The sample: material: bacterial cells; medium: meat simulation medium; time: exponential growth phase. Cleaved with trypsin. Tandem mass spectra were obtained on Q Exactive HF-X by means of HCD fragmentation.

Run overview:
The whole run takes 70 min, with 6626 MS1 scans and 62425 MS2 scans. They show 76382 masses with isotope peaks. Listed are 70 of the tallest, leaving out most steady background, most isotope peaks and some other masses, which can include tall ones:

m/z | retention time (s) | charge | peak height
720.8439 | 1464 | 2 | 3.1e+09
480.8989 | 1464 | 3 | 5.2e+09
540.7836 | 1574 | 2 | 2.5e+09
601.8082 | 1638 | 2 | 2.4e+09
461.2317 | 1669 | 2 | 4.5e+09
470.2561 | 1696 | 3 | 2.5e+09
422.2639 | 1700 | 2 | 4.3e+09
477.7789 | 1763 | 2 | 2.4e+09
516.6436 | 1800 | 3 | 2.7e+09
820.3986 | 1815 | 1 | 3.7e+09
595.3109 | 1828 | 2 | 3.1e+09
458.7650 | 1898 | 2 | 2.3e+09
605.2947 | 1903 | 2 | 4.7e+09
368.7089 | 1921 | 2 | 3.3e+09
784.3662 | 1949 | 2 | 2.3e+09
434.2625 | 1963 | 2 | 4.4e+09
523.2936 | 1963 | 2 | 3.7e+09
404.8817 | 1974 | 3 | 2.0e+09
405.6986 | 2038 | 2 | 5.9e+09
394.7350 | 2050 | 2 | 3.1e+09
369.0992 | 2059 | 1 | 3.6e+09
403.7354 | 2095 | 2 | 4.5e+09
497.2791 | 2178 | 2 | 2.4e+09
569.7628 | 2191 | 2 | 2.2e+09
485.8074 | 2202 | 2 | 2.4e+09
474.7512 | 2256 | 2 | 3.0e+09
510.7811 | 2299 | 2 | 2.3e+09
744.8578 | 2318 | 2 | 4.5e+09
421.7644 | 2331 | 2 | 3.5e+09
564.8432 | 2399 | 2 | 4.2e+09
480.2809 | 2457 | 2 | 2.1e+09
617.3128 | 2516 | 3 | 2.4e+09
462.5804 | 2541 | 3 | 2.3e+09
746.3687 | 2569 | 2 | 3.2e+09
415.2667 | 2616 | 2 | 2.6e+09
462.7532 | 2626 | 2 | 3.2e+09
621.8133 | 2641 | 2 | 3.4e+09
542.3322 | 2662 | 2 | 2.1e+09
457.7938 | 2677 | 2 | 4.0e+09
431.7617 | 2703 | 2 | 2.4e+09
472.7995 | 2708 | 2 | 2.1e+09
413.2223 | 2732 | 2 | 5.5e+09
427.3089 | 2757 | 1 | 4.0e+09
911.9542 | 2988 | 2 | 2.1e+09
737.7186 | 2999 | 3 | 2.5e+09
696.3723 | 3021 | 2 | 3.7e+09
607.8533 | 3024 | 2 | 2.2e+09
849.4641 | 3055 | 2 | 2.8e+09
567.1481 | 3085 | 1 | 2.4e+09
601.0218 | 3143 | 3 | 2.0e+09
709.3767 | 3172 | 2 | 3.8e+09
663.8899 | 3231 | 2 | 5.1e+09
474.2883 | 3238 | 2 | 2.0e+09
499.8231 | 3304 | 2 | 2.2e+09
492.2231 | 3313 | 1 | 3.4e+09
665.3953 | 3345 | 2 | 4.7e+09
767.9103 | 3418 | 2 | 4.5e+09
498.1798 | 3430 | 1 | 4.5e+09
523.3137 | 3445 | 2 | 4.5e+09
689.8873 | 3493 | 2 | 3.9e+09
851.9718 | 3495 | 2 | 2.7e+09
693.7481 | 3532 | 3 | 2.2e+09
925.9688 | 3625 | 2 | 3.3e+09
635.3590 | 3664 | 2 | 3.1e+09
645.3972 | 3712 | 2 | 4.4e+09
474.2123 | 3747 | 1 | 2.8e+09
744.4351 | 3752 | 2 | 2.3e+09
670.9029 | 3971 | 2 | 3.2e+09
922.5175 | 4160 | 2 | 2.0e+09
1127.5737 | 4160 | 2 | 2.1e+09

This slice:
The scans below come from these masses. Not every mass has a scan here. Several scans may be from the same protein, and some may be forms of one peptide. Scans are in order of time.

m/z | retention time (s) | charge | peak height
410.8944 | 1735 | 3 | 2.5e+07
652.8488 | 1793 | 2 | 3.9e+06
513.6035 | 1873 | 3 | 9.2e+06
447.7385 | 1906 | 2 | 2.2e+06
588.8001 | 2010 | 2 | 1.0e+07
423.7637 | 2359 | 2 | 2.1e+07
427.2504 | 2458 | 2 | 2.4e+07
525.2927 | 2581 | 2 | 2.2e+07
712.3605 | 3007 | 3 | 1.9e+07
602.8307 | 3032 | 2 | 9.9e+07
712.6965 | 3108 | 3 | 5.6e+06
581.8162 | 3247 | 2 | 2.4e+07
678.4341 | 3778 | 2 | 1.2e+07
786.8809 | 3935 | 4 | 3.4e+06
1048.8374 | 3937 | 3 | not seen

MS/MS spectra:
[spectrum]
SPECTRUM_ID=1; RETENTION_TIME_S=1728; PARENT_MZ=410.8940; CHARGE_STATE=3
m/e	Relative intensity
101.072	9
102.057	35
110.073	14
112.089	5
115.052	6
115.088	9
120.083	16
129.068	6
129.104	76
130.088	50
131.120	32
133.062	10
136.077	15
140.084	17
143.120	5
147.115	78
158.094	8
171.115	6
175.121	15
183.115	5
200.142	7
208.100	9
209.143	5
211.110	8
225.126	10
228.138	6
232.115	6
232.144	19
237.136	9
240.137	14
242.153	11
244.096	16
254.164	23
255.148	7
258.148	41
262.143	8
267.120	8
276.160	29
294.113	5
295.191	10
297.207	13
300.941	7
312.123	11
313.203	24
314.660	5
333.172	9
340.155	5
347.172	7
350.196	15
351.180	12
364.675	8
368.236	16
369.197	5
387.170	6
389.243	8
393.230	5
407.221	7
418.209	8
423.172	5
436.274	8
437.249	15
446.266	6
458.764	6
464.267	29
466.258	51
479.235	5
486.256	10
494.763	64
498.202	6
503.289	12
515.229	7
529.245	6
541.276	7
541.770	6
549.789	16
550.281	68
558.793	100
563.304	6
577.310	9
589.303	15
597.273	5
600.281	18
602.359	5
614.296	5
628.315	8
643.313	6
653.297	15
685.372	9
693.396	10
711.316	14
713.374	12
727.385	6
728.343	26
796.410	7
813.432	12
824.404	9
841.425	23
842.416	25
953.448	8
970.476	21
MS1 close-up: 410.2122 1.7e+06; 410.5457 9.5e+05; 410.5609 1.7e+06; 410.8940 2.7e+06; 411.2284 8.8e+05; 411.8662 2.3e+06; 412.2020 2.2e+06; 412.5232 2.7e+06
Peak identities: 147.12 [y1 +K] | 276.16 [y2 +E] | 389.24 [y3 +I] | 503.29 [y4 +N] | 602.36 [y5 +V] | 437.25 [y7++ +RD] | 494.76 [y8++ +D] | 558.79 [y9++ +Q] | 242.15 [b2 +LQ] | 628.32 [b5 +DRD] | 314.66 [b5++] | 727.39 [b6 +V] | 841.43 [b7 +N] | 129.10 [y1-H2O] | 130.09 [y1-NH3] | 258.15 [y2-H2O] | 350.20 [y6-H2O++] | 549.79 [y9-H2O++] | 550.28 [y9-NH3++] | 225.13 [b2-NH3] | 340.16 [b3-NH3] | 824.40 [b7-NH3] | 813.43 [a7] | 387.17 [int(DRD)] | 515.23 [int(QDRD)] | 101.07 [imm. Q] | 102.06 [imm. E] | 112.09 [imm. R-NH3]
Possible identities:
* LQDRDVNIEK with an M+1 precursor, 0.99
Protein: GTP diphosphokinase (RAK27_05020, A0AAW9JR63)

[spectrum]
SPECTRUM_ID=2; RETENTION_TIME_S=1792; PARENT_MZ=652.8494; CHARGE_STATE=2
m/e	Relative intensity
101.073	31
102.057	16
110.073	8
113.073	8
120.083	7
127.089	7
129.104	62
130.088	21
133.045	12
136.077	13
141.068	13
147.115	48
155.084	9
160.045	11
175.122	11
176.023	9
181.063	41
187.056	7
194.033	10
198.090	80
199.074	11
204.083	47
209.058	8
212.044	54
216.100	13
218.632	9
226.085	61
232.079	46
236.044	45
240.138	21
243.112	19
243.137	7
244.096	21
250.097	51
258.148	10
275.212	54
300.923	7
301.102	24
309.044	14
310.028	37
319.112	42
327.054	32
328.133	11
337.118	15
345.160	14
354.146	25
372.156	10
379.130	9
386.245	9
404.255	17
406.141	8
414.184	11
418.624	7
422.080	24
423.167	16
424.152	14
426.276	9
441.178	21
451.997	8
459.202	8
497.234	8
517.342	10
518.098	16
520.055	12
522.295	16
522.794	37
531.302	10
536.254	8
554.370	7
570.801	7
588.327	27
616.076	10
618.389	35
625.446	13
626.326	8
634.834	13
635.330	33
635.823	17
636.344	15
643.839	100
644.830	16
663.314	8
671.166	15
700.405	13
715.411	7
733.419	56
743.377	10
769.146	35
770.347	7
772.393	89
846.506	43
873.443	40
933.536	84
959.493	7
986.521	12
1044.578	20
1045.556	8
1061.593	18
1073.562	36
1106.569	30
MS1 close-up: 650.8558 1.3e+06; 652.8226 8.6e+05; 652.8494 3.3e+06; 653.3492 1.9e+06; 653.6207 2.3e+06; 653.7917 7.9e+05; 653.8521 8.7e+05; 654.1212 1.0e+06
Peak identities: 147.12 [y1 +K] | 275.21 [y2 +K] | 404.26 [y3 +E] | 517.34 [y4 +I] | 618.39 [y5 +T] | 733.42 [y6 +D] | 846.51 [y7 +L] | 933.54 [y8 +S] | 1061.59 [y9 +Q] | 531.30 [y9++] | 588.33 [y10++ +N] | 244.10 [b2 +EN] | 372.16 [b3 +Q] | 129.10 [y1-H2O] | 130.09 [y1-NH3] | 386.25 [y3-H2O] | 715.41 [y6-H2O] | 1044.58 [y9-NH3] | 522.30 [y9-H2O++] | 522.79 [y9-NH3++] | 226.09 [b2-H2O] | 354.15 [b3-H2O] | 441.18 [b4-H2O] | 770.35 [b7-H2O] | 102.06 [a1] | 216.10 [a2] | 643.84 [prec-H2O++] | 101.07 [imm. Q]
Possible identities:
* ENQSLDTIEKK, 0.99
Protein: GTP diphosphokinase (RAK27_05020, A0AAW9JR63)
Probable second peptide in the scan: C[Carbamidomethyl]ASLTPAEQAEK (2+), giving 232.08 [b2] | 319.11 [b3] | 772.39 [y7] | 873.44 [y8] | 1073.56 [y10]

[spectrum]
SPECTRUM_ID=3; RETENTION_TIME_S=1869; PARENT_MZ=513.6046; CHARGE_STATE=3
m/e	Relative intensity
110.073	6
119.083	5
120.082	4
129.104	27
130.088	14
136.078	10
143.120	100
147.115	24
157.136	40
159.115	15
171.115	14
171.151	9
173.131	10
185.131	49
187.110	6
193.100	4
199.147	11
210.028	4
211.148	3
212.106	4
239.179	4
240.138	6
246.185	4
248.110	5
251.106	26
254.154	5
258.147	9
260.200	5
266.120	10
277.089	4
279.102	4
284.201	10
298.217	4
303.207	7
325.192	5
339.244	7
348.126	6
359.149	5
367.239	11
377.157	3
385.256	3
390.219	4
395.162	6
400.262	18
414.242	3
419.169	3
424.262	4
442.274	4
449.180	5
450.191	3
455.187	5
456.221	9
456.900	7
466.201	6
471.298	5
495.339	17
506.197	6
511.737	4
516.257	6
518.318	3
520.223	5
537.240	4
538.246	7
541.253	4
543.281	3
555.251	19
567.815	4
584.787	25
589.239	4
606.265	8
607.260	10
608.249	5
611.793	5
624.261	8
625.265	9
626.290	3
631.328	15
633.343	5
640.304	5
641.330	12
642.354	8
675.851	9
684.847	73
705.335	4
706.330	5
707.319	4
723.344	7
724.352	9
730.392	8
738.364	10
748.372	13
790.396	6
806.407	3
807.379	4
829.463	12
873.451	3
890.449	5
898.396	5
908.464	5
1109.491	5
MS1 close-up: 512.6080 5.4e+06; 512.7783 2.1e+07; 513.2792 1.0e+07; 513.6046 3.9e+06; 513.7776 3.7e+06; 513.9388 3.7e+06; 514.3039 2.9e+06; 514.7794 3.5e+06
Peak identities: 147.12 [y1 +K] | 260.20 [y2 +I] | 471.30 [y4 +PN] | 631.33 [y5 +C[Carbamidomethyl]] | 516.26 [y8++ +RED] | 584.79 [y9++ +H] | 641.33 [y10++ +I] | 684.85 [y11++ +S] | 456.90 [y11+++] | 171.12 [b2 +GI] | 258.15 [b3 +S] | 908.46 [b8] | 640.30 [b11++ +C[Carbamidomethyl]PN] | 129.10 [y1-H2O] | 130.09 [y1-NH3] | 240.14 [b3-H2O] | 143.12 [a2] | 325.19 [int(PNI)] | 538.25 [int(HRED)] | 110.07 [imm. H]
Possible identities:
* GISIHREDC[Carbamidomethyl]PNIK, 0.99
Protein: GTP diphosphokinase (RAK27_05020, A0AAW9JR63)

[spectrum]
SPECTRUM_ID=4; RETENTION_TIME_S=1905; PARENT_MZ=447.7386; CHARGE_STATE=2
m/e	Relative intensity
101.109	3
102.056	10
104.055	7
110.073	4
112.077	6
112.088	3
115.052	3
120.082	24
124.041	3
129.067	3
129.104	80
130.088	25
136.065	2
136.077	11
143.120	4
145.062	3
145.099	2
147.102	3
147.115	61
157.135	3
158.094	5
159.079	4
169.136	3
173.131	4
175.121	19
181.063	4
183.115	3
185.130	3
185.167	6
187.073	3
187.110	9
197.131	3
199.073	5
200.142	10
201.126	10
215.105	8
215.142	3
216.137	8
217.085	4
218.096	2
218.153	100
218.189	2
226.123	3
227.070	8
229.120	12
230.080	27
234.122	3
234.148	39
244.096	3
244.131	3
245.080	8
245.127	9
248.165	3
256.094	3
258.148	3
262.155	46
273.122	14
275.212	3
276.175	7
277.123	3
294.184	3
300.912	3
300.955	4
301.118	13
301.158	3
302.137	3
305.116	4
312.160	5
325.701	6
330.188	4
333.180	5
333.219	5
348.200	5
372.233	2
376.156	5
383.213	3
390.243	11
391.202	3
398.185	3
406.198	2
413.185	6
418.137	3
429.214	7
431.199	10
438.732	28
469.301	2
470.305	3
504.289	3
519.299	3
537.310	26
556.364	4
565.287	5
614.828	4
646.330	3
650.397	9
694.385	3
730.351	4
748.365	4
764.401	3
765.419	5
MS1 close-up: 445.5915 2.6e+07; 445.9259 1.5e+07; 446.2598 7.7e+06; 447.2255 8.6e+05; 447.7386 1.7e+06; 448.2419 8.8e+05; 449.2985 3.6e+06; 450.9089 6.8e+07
Peak identities: 147.12 [y1 +K] | 390.24 [y3 +KD] | 537.31 [y4 +F] | 650.40 [y5 +I] | 325.70 [y5++] | 765.42 [y6 +D] | 383.21 [y6++] | 245.08 [b2 +ED] | 748.37 [b6] | 129.10 [y1-H2O] | 130.09 [y1-NH3] | 244.13 [y2-H2O] | 372.23 [y3-H2O] | 519.30 [y4-H2O] | 227.07 [b2-H2O] | 730.35 [b6-H2O] | 102.06 [a1] | 217.09 [a2] | 438.73 [prec-H2O++] | 391.20 [int(FKD)] | 504.29 [int(DIFK)] | 101.11 [imm. K] | 120.08 [imm. F]
Possible identities:
* EDIFKDK, 0.90
Protein: GTP diphosphokinase (RAK27_05020, A0AAW9JR63)

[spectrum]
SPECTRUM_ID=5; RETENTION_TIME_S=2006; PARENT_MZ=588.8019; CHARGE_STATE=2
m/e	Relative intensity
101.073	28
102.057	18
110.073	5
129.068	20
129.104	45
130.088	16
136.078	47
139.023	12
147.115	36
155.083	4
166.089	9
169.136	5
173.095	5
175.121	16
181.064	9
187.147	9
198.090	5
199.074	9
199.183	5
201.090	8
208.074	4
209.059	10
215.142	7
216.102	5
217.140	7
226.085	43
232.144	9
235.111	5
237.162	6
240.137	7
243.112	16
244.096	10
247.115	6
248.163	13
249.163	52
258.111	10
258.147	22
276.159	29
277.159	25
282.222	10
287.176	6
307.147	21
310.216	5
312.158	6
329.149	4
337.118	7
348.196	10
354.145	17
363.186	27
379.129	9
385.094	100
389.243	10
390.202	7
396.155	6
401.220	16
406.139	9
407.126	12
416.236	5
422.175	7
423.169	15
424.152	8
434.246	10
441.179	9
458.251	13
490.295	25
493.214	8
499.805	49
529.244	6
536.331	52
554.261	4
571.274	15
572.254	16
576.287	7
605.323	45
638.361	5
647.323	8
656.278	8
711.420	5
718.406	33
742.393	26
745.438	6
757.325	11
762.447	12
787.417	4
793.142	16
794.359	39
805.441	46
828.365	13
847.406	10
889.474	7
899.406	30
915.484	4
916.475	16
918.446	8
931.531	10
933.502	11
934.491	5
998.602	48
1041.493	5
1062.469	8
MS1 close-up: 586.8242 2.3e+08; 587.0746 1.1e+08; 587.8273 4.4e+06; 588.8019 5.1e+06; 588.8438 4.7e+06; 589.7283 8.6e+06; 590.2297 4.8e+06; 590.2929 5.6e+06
Relative to scan 2, this peptide measures about 128.09 Da lighter. Shared peaks include scan 2's b2 and y1. Moved by the same mass: scan 2's y3 to 276.16 (y2 here), y4 to 389.24 (y3 here), y5 to 490.30 (y4 here), y6 to 605.32 (y5 here), y7 to 718.41 (y6 here).
Peak identities: 147.12 [y1 +K] | 276.16 [y2 +E] | 389.24 [y3 +I] | 490.30 [y4 +T] | 605.32 [y5 +D] | 718.41 [y6 +L] | 805.44 [y7 +S] | 933.50 [y8 +Q] | 244.10 [b2 +EN] | 129.10 [y1-H2O] | 130.09 [y1-NH3] | 258.15 [y2-H2O] | 915.48 [y8-H2O] | 916.48 [y8-NH3] | 458.25 [y8-H2O++] | 226.09 [b2-H2O] | 354.15 [b3-H2O] | 441.18 [b4-H2O] | 554.26 [b5-H2O] | 102.06 [a1] | 216.10 [a2] | 101.07 [imm. Q]
Possible identities:
* ENQSLDTIEK, 0.99
Protein: GTP diphosphokinase (RAK27_05020, A0AAW9JR63)

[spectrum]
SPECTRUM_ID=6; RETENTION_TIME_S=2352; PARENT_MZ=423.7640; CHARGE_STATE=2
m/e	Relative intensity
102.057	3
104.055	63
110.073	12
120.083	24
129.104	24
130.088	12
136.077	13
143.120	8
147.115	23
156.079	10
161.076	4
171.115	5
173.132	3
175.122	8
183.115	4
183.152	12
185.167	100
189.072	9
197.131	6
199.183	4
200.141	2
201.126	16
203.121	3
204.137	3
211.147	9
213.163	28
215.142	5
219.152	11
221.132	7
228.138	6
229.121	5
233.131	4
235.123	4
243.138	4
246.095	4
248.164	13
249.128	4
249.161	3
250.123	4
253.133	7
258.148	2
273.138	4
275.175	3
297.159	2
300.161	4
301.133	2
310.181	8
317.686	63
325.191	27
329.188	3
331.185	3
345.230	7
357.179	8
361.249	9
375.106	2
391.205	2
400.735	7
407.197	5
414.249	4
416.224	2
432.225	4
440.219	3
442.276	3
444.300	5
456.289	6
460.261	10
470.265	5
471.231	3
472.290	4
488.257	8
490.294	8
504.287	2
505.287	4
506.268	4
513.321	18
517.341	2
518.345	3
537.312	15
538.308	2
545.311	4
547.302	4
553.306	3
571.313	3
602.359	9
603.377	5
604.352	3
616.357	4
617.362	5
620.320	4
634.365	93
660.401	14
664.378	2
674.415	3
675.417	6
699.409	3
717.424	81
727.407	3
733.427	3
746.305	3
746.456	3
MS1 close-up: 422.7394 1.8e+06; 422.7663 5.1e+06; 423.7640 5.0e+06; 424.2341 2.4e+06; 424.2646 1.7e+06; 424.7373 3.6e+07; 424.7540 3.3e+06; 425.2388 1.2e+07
Peak identities: 147.12 [y1 +K] | 310.18 [y2 +Y] | 537.31 [y4 +LN] | 634.37 [y5 +P] | 317.69 [y5++] | 213.16 [b2 +IV] | 129.10 [y1-H2O] | 130.09 [y1-NH3] | 407.20 [y3-NH3] | 185.17 [a2] | 325.19 [int(PLN)] | 391.21 [int(LNY)] | 488.26 [int(PLNY)] | 136.08 [imm. Y]
Possible identities:
* IVPLNYK, 0.65
* anything else, 0.35
Protein: GTP diphosphokinase (RAK27_05020, A0AAW9JR63), if the peptide is right
Probable second peptide in the scan: MGGIELTK (2+), giving 189.07 [b2] | 246.10 [b3] | 248.16 [y2] | 361.25 [y3] | 490.29 [y4] | 603.38 [y5] | 660.40 [y6] | 717.42 [y7]

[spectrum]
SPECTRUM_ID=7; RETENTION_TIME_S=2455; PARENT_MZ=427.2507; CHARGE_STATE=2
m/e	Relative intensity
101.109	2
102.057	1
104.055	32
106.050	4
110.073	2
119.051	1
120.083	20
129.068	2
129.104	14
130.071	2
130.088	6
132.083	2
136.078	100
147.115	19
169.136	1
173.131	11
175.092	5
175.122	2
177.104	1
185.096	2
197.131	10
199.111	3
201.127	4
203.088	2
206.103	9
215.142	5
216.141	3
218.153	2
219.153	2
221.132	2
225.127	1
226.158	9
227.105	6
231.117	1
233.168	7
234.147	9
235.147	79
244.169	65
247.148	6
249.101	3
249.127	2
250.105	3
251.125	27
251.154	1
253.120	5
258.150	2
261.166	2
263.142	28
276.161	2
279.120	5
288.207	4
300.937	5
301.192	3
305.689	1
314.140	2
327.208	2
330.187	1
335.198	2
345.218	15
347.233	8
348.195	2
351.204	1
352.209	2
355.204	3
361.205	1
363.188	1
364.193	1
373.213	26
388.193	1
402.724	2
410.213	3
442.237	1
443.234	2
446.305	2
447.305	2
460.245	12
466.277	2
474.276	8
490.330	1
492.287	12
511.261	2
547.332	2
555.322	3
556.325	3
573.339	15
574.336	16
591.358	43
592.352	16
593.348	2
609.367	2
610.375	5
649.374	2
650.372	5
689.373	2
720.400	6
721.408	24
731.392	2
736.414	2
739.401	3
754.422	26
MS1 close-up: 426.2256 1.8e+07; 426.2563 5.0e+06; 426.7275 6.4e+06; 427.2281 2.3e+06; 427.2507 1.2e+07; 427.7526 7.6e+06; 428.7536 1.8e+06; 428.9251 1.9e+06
Peak identities: 147.12 [y1 +K] | 244.17 [y2 +P] | 345.22 [y3 +T] | 492.29 [y4 +F] | 591.36 [y5 +V] | 754.42 [y6 +Y] | 263.14 [b2 +VY] | 129.10 [y1-H2O] | 130.09 [y1-NH3] | 226.16 [y2-H2O] | 327.21 [y3-H2O] | 474.28 [y4-H2O] | 574.34 [y5-NH3] | 736.41 [y6-H2O] | 689.37 [b6-H2O] | 235.15 [a2] | 199.11 [int(TP)] | 219.15 [int(VF-CO)] | 221.13 [int(FT-CO)] | 231.12 [int(FT-H2O)] | 247.15 [int(VF)] | 249.13 [int(FT)] | 330.19 [int(VFT-H2O)] | 348.20 [int(VFT)] | 410.21 [int(YVF)] | 511.26 [int(YVFT)] | 101.11 [imm. K] | 120.08 [imm. F] | 136.08 [imm. Y]
Possible identities:
* VYVFTPK, 0.99
Protein: GTP diphosphokinase (RAK27_05020, A0AAW9JR63)

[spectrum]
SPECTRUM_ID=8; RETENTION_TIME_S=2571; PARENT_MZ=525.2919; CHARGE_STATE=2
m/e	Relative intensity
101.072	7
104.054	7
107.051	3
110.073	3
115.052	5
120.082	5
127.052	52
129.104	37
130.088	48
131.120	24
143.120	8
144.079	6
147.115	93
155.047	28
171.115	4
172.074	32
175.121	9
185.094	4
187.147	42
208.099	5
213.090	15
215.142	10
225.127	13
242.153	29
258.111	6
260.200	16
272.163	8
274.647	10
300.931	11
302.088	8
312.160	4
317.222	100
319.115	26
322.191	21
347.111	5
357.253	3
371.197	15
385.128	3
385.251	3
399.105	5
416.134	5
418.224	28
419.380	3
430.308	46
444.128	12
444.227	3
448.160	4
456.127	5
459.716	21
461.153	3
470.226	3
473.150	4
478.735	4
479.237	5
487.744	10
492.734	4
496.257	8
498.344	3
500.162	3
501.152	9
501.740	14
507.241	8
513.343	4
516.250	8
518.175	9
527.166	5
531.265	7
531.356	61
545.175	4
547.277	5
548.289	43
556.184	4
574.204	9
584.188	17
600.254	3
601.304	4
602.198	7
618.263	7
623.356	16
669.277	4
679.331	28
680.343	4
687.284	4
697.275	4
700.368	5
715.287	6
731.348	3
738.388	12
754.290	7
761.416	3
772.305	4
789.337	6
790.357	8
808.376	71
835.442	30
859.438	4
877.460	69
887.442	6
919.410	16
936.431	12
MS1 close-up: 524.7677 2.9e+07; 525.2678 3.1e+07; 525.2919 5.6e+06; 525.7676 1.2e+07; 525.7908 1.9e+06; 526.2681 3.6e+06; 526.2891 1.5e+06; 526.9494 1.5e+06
Peak identities: 175.12 [y1 +R] | 623.36 [y5] | 738.39 [y6 +D] | 835.44 [y7 +P] | 418.22 [y7++] | 215.14 [b2 +TI] | 187.15 [a2]
Possible identities:
* TIPDVYSVR, 0.40
* anything else, 0.60
Protein: GTP diphosphokinase (RAK27_05020, A0AAW9JR63), if the peptide is right

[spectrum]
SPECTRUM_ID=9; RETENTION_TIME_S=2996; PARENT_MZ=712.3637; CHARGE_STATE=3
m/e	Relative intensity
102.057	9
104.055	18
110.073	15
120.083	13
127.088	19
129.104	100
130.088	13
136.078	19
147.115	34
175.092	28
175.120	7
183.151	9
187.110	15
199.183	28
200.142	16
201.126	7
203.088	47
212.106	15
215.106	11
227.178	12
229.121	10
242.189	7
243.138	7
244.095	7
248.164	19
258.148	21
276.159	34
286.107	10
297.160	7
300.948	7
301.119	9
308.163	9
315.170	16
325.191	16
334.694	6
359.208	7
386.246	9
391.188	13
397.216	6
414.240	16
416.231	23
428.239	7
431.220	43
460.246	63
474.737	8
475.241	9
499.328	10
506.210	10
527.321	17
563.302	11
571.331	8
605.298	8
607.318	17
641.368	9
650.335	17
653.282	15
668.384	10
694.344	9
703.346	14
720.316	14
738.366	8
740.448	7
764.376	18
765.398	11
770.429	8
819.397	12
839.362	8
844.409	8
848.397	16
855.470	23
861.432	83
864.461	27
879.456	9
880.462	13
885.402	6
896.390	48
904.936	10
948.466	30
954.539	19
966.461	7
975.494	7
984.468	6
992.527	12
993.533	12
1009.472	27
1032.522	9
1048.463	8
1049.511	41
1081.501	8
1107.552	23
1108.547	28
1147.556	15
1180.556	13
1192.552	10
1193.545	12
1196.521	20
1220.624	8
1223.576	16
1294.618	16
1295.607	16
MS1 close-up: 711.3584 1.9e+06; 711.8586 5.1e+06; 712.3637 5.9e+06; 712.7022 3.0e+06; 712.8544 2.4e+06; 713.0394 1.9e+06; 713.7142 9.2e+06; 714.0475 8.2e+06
Peak identities: 175.12 [y1 +R] | 359.21 [y3 +PS] | 416.23 [y4 +G] | 563.30 [y5 +F] | 650.34 [y6 +S] | 764.38 [y7 +N] | 861.43 [y8 +P] | 431.22 [y8++] | 948.47 [y9 +S] | 474.74 [y9++] | 1049.51 [y10 +T] | 1180.56 [y11 +M] | 242.19 [b2 +LK] | 641.37 [b6] | 740.45 [b7 +V] | 855.47 [b8 +D] | 428.24 [b8++] | 954.54 [b9 +V] | 844.41 [y8-NH3] | 738.37 [y14-H2O++] | 104.06 [imm. M] | 120.08 [imm. F] | 475.24 [y9++ 13C]
Possible identities:
* LKNGDIVDVMTSPNSFGPSR with an M+1 precursor, 0.90
Protein: GTP diphosphokinase (RAK27_05020, A0AAW9JR63)

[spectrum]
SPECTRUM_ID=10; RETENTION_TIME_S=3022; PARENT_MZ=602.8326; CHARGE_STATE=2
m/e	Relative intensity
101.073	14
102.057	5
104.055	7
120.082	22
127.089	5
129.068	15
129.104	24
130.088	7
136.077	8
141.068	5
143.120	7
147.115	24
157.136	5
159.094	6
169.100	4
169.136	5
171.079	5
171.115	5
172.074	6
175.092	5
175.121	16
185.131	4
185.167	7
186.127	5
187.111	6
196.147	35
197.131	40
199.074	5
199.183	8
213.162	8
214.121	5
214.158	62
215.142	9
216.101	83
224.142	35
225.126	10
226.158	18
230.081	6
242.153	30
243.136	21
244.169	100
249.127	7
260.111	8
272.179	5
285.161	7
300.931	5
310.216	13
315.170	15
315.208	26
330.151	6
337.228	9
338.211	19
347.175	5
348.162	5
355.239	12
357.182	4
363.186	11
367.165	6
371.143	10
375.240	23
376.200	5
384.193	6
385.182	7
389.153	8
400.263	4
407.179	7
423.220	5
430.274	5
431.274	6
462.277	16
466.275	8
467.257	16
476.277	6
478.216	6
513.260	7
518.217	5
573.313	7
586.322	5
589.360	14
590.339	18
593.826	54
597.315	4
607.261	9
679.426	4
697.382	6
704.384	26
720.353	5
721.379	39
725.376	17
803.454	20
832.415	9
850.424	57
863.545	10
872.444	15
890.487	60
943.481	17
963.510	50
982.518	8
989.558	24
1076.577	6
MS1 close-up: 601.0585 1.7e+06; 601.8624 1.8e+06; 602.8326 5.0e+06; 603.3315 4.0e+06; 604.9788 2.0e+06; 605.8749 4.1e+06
Peak identities: 147.12 [y1 +K] | 244.17 [y2 +P] | 315.21 [y3 +A] | 462.28 [y4 +F] | 590.34 [y5 +Q] | 721.38 [y6 +M] | 850.42 [y7 +E] | 963.51 [y8 +I] | 242.15 [b2 +QL] | 355.24 [b3 +I] | 129.10 [y1-H2O] | 130.09 [y1-NH3] | 226.16 [y2-H2O] | 573.31 [y5-NH3] | 832.42 [y7-H2O] | 224.14 [b2-H2O] | 225.13 [b2-NH3] | 337.23 [b3-H2O] | 338.21 [b3-NH3] | 466.28 [b4-H2O] | 467.26 [b4-NH3] | 597.32 [b5-H2O] | 725.38 [b6-H2O] | 872.44 [b7-H2O] | 943.48 [b8-H2O] | 101.07 [a1] | 214.16 [a2] | 593.83 [prec-H2O++] | 169.10 [int(AP)] | 215.14 [int(IE-CO)] | 243.14 [int(IE)] | 260.11 [int(MQ)] | 347.18 [int(QFA)] | 371.14 [int(EMQ-H2O)] | 389.15 [int(EMQ)] | 407.18 [int(MQF)] | 478.22 [int(MQFA)] | 102.06 [imm. E] | 104.06 [imm. M] | 120.08 [imm. F]
Possible identities:
* QLIEMQFAPK, 0.99
Protein: GTP diphosphokinase (RAK27_05020, A0AAW9JR63)

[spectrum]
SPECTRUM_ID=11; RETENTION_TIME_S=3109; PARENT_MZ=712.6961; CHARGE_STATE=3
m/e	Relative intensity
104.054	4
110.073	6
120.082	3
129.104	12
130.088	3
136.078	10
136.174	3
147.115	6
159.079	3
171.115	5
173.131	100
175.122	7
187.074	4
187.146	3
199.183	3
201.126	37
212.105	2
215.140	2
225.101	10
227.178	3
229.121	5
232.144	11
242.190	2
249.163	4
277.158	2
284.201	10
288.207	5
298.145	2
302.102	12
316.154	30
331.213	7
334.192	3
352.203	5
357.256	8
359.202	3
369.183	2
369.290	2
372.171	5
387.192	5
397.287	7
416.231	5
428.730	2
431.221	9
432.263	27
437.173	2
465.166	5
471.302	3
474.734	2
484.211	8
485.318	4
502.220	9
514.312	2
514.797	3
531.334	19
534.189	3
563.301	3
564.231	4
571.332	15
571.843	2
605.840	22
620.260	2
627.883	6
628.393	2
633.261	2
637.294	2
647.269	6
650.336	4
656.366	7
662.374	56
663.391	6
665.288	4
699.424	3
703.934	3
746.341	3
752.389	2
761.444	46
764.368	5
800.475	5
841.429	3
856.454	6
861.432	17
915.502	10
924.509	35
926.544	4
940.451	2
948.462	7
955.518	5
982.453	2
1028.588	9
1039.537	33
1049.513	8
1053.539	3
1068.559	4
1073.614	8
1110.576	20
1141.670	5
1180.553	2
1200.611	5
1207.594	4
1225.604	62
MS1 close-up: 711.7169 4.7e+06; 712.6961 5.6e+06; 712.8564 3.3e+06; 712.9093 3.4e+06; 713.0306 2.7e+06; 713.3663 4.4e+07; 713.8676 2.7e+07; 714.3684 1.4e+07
Peak identities: 175.12 [y1 +R] | 359.20 [y3 +PS] | 416.23 [y4 +G] | 563.30 [y5 +F] | 650.34 [y6 +S] | 764.37 [y7 +N] | 861.43 [y8 +P] | 431.22 [y8++] | 948.46 [y9 +S] | 474.73 [y9++] | 1049.51 [y10 +T] | 1180.55 [y11 +M] | 242.19 [b2 +LK] | 856.45 [b8] | 428.73 [b8++] | 955.52 [b9 +V] | 1068.56 [b10-H2O] | 104.05 [imm. M] | 120.08 [imm. F]
Possible identities:
* LKN[Deamidated]GDIVDVMTSPNSFGPSR with an M+1 precursor, 0.90
Protein: GTP diphosphokinase (RAK27_05020, A0AAW9JR63)

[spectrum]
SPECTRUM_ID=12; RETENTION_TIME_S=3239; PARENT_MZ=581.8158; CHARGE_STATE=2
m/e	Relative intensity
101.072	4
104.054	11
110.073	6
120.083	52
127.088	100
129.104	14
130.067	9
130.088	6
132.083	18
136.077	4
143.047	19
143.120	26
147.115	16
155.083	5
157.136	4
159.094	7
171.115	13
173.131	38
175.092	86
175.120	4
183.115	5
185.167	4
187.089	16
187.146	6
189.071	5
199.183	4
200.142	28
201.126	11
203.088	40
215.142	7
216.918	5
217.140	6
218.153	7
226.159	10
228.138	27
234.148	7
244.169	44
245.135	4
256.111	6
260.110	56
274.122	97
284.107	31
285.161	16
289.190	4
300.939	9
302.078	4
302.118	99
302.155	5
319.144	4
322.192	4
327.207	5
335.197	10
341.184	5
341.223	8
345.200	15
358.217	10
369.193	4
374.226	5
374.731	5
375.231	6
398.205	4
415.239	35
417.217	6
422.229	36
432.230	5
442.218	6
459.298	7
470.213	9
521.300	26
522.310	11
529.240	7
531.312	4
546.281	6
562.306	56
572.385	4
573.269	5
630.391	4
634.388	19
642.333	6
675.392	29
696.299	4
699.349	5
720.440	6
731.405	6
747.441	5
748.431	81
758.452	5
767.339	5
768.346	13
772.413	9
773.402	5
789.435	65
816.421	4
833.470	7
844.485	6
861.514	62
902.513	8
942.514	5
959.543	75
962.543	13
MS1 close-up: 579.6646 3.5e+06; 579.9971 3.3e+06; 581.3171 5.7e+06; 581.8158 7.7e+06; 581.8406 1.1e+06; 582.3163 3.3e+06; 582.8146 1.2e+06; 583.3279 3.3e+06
Peak identities: 147.12 [y1 +K] | 234.15 [y2 +S] | 335.20 [y3 +T] | 422.23 [y4 +S] | 521.30 [y5 +V] | 634.39 [y6 +L] | 748.43 [y7 +N] | 861.51 [y8 +I] | 302.12 [b2 +DW] | 642.33 [b5 +INL] | 129.10 [y1-H2O] | 130.09 [y1-NH3] | 731.41 [y7-NH3] | 844.49 [y8-NH3] | 284.11 [b2-H2O] | 274.12 [a2] | 327.21 [int(NLV)] | 341.22 [int(INL)] | 159.09 [imm. W]
Possible identities:
* DWINLVSTSK, 0.99
Protein: GTP diphosphokinase (RAK27_05020, A0AAW9JR63)

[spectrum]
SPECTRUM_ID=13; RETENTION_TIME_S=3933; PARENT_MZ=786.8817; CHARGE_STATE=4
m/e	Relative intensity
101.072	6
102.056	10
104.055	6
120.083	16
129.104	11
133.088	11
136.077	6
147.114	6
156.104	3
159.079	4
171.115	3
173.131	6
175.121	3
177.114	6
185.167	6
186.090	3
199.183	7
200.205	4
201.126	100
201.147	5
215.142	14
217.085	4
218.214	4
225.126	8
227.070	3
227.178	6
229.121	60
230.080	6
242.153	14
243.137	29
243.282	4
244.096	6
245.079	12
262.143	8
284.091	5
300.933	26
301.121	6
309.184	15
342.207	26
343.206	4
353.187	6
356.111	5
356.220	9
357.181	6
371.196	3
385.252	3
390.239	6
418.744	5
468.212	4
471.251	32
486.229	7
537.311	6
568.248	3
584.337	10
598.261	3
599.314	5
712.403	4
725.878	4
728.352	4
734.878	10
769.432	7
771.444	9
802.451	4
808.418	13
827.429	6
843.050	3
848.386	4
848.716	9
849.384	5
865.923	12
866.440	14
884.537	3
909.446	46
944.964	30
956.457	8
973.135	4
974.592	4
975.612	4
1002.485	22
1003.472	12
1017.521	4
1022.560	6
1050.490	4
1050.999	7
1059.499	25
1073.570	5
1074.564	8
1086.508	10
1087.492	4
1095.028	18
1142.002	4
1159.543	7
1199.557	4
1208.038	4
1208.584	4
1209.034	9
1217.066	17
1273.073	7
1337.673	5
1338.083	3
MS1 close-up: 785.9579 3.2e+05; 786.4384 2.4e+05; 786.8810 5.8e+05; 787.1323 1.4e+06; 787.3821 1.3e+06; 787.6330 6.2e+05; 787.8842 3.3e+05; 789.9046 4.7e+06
Against scan 4, the neutral mass is about 2250.04 Da heavier. Recurring here: that scan's y1, y3 and y4.
Peak identities: 147.11 [y1 +K] | 262.14 [y2 +D] | 390.24 [y3 +K] | 537.31 [y4 +F] | 1022.56 [y8] | 734.88 [y12++] | 808.42 [y13++ +F] | 865.92 [y14++ +D] | 909.45 [y15++ +S] | 944.96 [y16++ +A] | 1002.49 [y17++ +D] | 1059.50 [y18++ +N] | 1095.03 [y19++ +A] | 1159.54 [y20++ +E] | 1217.07 [y21++ +D] | 229.12 [b2 +DI] | 342.21 [b3 +I] | 471.25 [b4 +E] | 584.34 [b5 +L] | 712.40 [b6 +Q] | 827.43 [b7 +D] | 956.46 [b8 +E] | 129.10 [y1-H2O] | 725.88 [y12-H2O++] | 1050.49 [y18-H2O++] | 1051.00 [y18-NH3++] | 1086.51 [y19-NH3++] | 1208.04 [y21-H2O++] | 201.13 [a2] | 159.08 [int(AS)] | 186.09 [int(AN)] | 199.18 [int(II-CO)] | 215.14 [int(IE-CO)] | 217.09 [int(ES)] | 225.13 [int(IE-H2O)] | 227.07 [int(DE-H2O)] | 227.18 [int(II)] | 230.08 [int(ND)] | 242.15 [int(LQ)] | 243.14 [int(IE)] | 244.10 [int(QD)] | 245.08 [int(DE)] | 301.12 [int(AND)] | 353.19 [int(ELQ-H2O)] | 356.22 [int(IIE)] | 357.18 [int(LQD)] | 371.20 [int(ELQ)] | 486.23 [int(ELQD)] | 101.07 [imm. Q] | 102.06 [imm. E] | 104.06 [imm. M] | 120.08 [imm. F]
Possible identities:
* DIIELQDEANDASDFMESVKEDIFKDK, 0.99
Protein: GTP diphosphokinase (RAK27_05020, A0AAW9JR63)

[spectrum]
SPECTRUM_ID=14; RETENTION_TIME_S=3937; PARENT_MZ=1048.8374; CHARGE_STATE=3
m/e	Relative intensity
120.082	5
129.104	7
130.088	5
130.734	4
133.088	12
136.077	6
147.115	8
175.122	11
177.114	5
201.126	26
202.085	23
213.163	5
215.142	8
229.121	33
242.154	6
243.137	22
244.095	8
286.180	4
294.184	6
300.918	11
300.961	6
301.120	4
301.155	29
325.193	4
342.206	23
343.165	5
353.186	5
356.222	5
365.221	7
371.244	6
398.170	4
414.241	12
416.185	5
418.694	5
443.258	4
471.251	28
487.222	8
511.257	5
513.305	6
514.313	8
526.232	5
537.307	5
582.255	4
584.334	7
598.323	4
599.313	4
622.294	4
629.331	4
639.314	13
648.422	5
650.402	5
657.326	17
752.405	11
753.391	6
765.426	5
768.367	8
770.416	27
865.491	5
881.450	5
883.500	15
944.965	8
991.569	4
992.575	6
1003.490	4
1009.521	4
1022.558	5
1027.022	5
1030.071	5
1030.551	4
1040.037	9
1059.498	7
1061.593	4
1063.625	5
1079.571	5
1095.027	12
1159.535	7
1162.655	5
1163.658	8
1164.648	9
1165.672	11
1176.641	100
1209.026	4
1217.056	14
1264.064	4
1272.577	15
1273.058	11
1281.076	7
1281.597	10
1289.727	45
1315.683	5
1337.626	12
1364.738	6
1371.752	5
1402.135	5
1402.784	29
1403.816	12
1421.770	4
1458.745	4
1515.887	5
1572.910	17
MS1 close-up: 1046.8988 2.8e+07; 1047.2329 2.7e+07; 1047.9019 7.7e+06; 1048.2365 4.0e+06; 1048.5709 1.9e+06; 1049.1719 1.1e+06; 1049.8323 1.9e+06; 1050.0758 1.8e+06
The same neutral mass as scan 13, in a different charge state and at about the same time. The peaks in common include that scan's y1, y4, y8, y16++, y18++, y19++, y20++ and y21++.
Peak identities: 147.12 [y1 +K] | 537.31 [y4 +FKD] | 650.40 [y5 +I] | 765.43 [y6 +D] | 1022.56 [y8 +KE] | 944.97 [y16++] | 1059.50 [y18++ +ND] | 1095.03 [y19++ +A] | 1159.54 [y20++ +E] | 1217.06 [y21++ +D] | 1281.08 [y22++ +Q] | 1337.63 [y23++ +L] | 1402.14 [y24++ +E] | 229.12 [b2 +DI] | 342.21 [b3 +I] | 471.25 [b4 +E] | 584.33 [b5 +L] | 129.10 [y1-H2O] | 130.09 [y1-NH3] | 1272.58 [y22-NH3++] | 201.13 [a2] | 443.26 [a4] | 301.12 [int(AND)] | 356.22 [int(IIE)] | 120.08 [imm. F]
Possible identities:
* DIIELQDEANDASDFMESVKEDIFKDK, 0.99
Protein: GTP diphosphokinase (RAK27_05020, A0AAW9JR63)

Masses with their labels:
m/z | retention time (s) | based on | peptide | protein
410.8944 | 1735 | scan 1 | LQDRDVNIEK with an M+1 precursor | GTP diphosphokinase (A0AAW9JR63)
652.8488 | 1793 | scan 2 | ENQSLDTIEKK | GTP diphosphokinase (A0AAW9JR63)
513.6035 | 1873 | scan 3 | GISIHREDC[Carbamidomethyl]PNIK | GTP diphosphokinase (A0AAW9JR63)
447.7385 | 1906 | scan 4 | EDIFKDK | GTP diphosphokinase (A0AAW9JR63)
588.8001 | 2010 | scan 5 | ENQSLDTIEK | GTP diphosphokinase (A0AAW9JR63)
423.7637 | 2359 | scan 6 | IVPLNYK (uncertain) | GTP diphosphokinase (A0AAW9JR63), if the peptide is right
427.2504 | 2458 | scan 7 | VYVFTPK | GTP diphosphokinase (A0AAW9JR63)
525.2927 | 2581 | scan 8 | TIPDVYSVR (only a guess) | GTP diphosphokinase (A0AAW9JR63), if the peptide is right
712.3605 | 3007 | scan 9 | LKNGDIVDVMTSPNSFGPSR with an M+1 precursor | GTP diphosphokinase (A0AAW9JR63)
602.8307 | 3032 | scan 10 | QLIEMQFAPK | GTP diphosphokinase (A0AAW9JR63)
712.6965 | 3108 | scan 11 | LKN[Deamidated]GDIVDVMTSPNSFGPSR with an M+1 precursor | GTP diphosphokinase (A0AAW9JR63)
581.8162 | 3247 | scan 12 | DWINLVSTSK | GTP diphosphokinase (A0AAW9JR63)
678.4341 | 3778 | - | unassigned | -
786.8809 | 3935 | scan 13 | DIIELQDEANDASDFMESVKEDIFKDK | GTP diphosphokinase (A0AAW9JR63)
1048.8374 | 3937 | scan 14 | DIIELQDEANDASDFMESVKEDIFKDK | GTP diphosphokinase (A0AAW9JR63)

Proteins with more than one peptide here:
- Scans 1, 2, 3, 4, 5, 7, 9, 10, 11, 12, 13 and 14: 10 peptides of GTP diphosphokinase (RAK27_05020, A0AAW9JR63). These scans cover residues 368-401, 444-473, 484-493, 501-510, 564-574 and 623-635 of its 736 residues. Scans 6 and 8 may belong here too.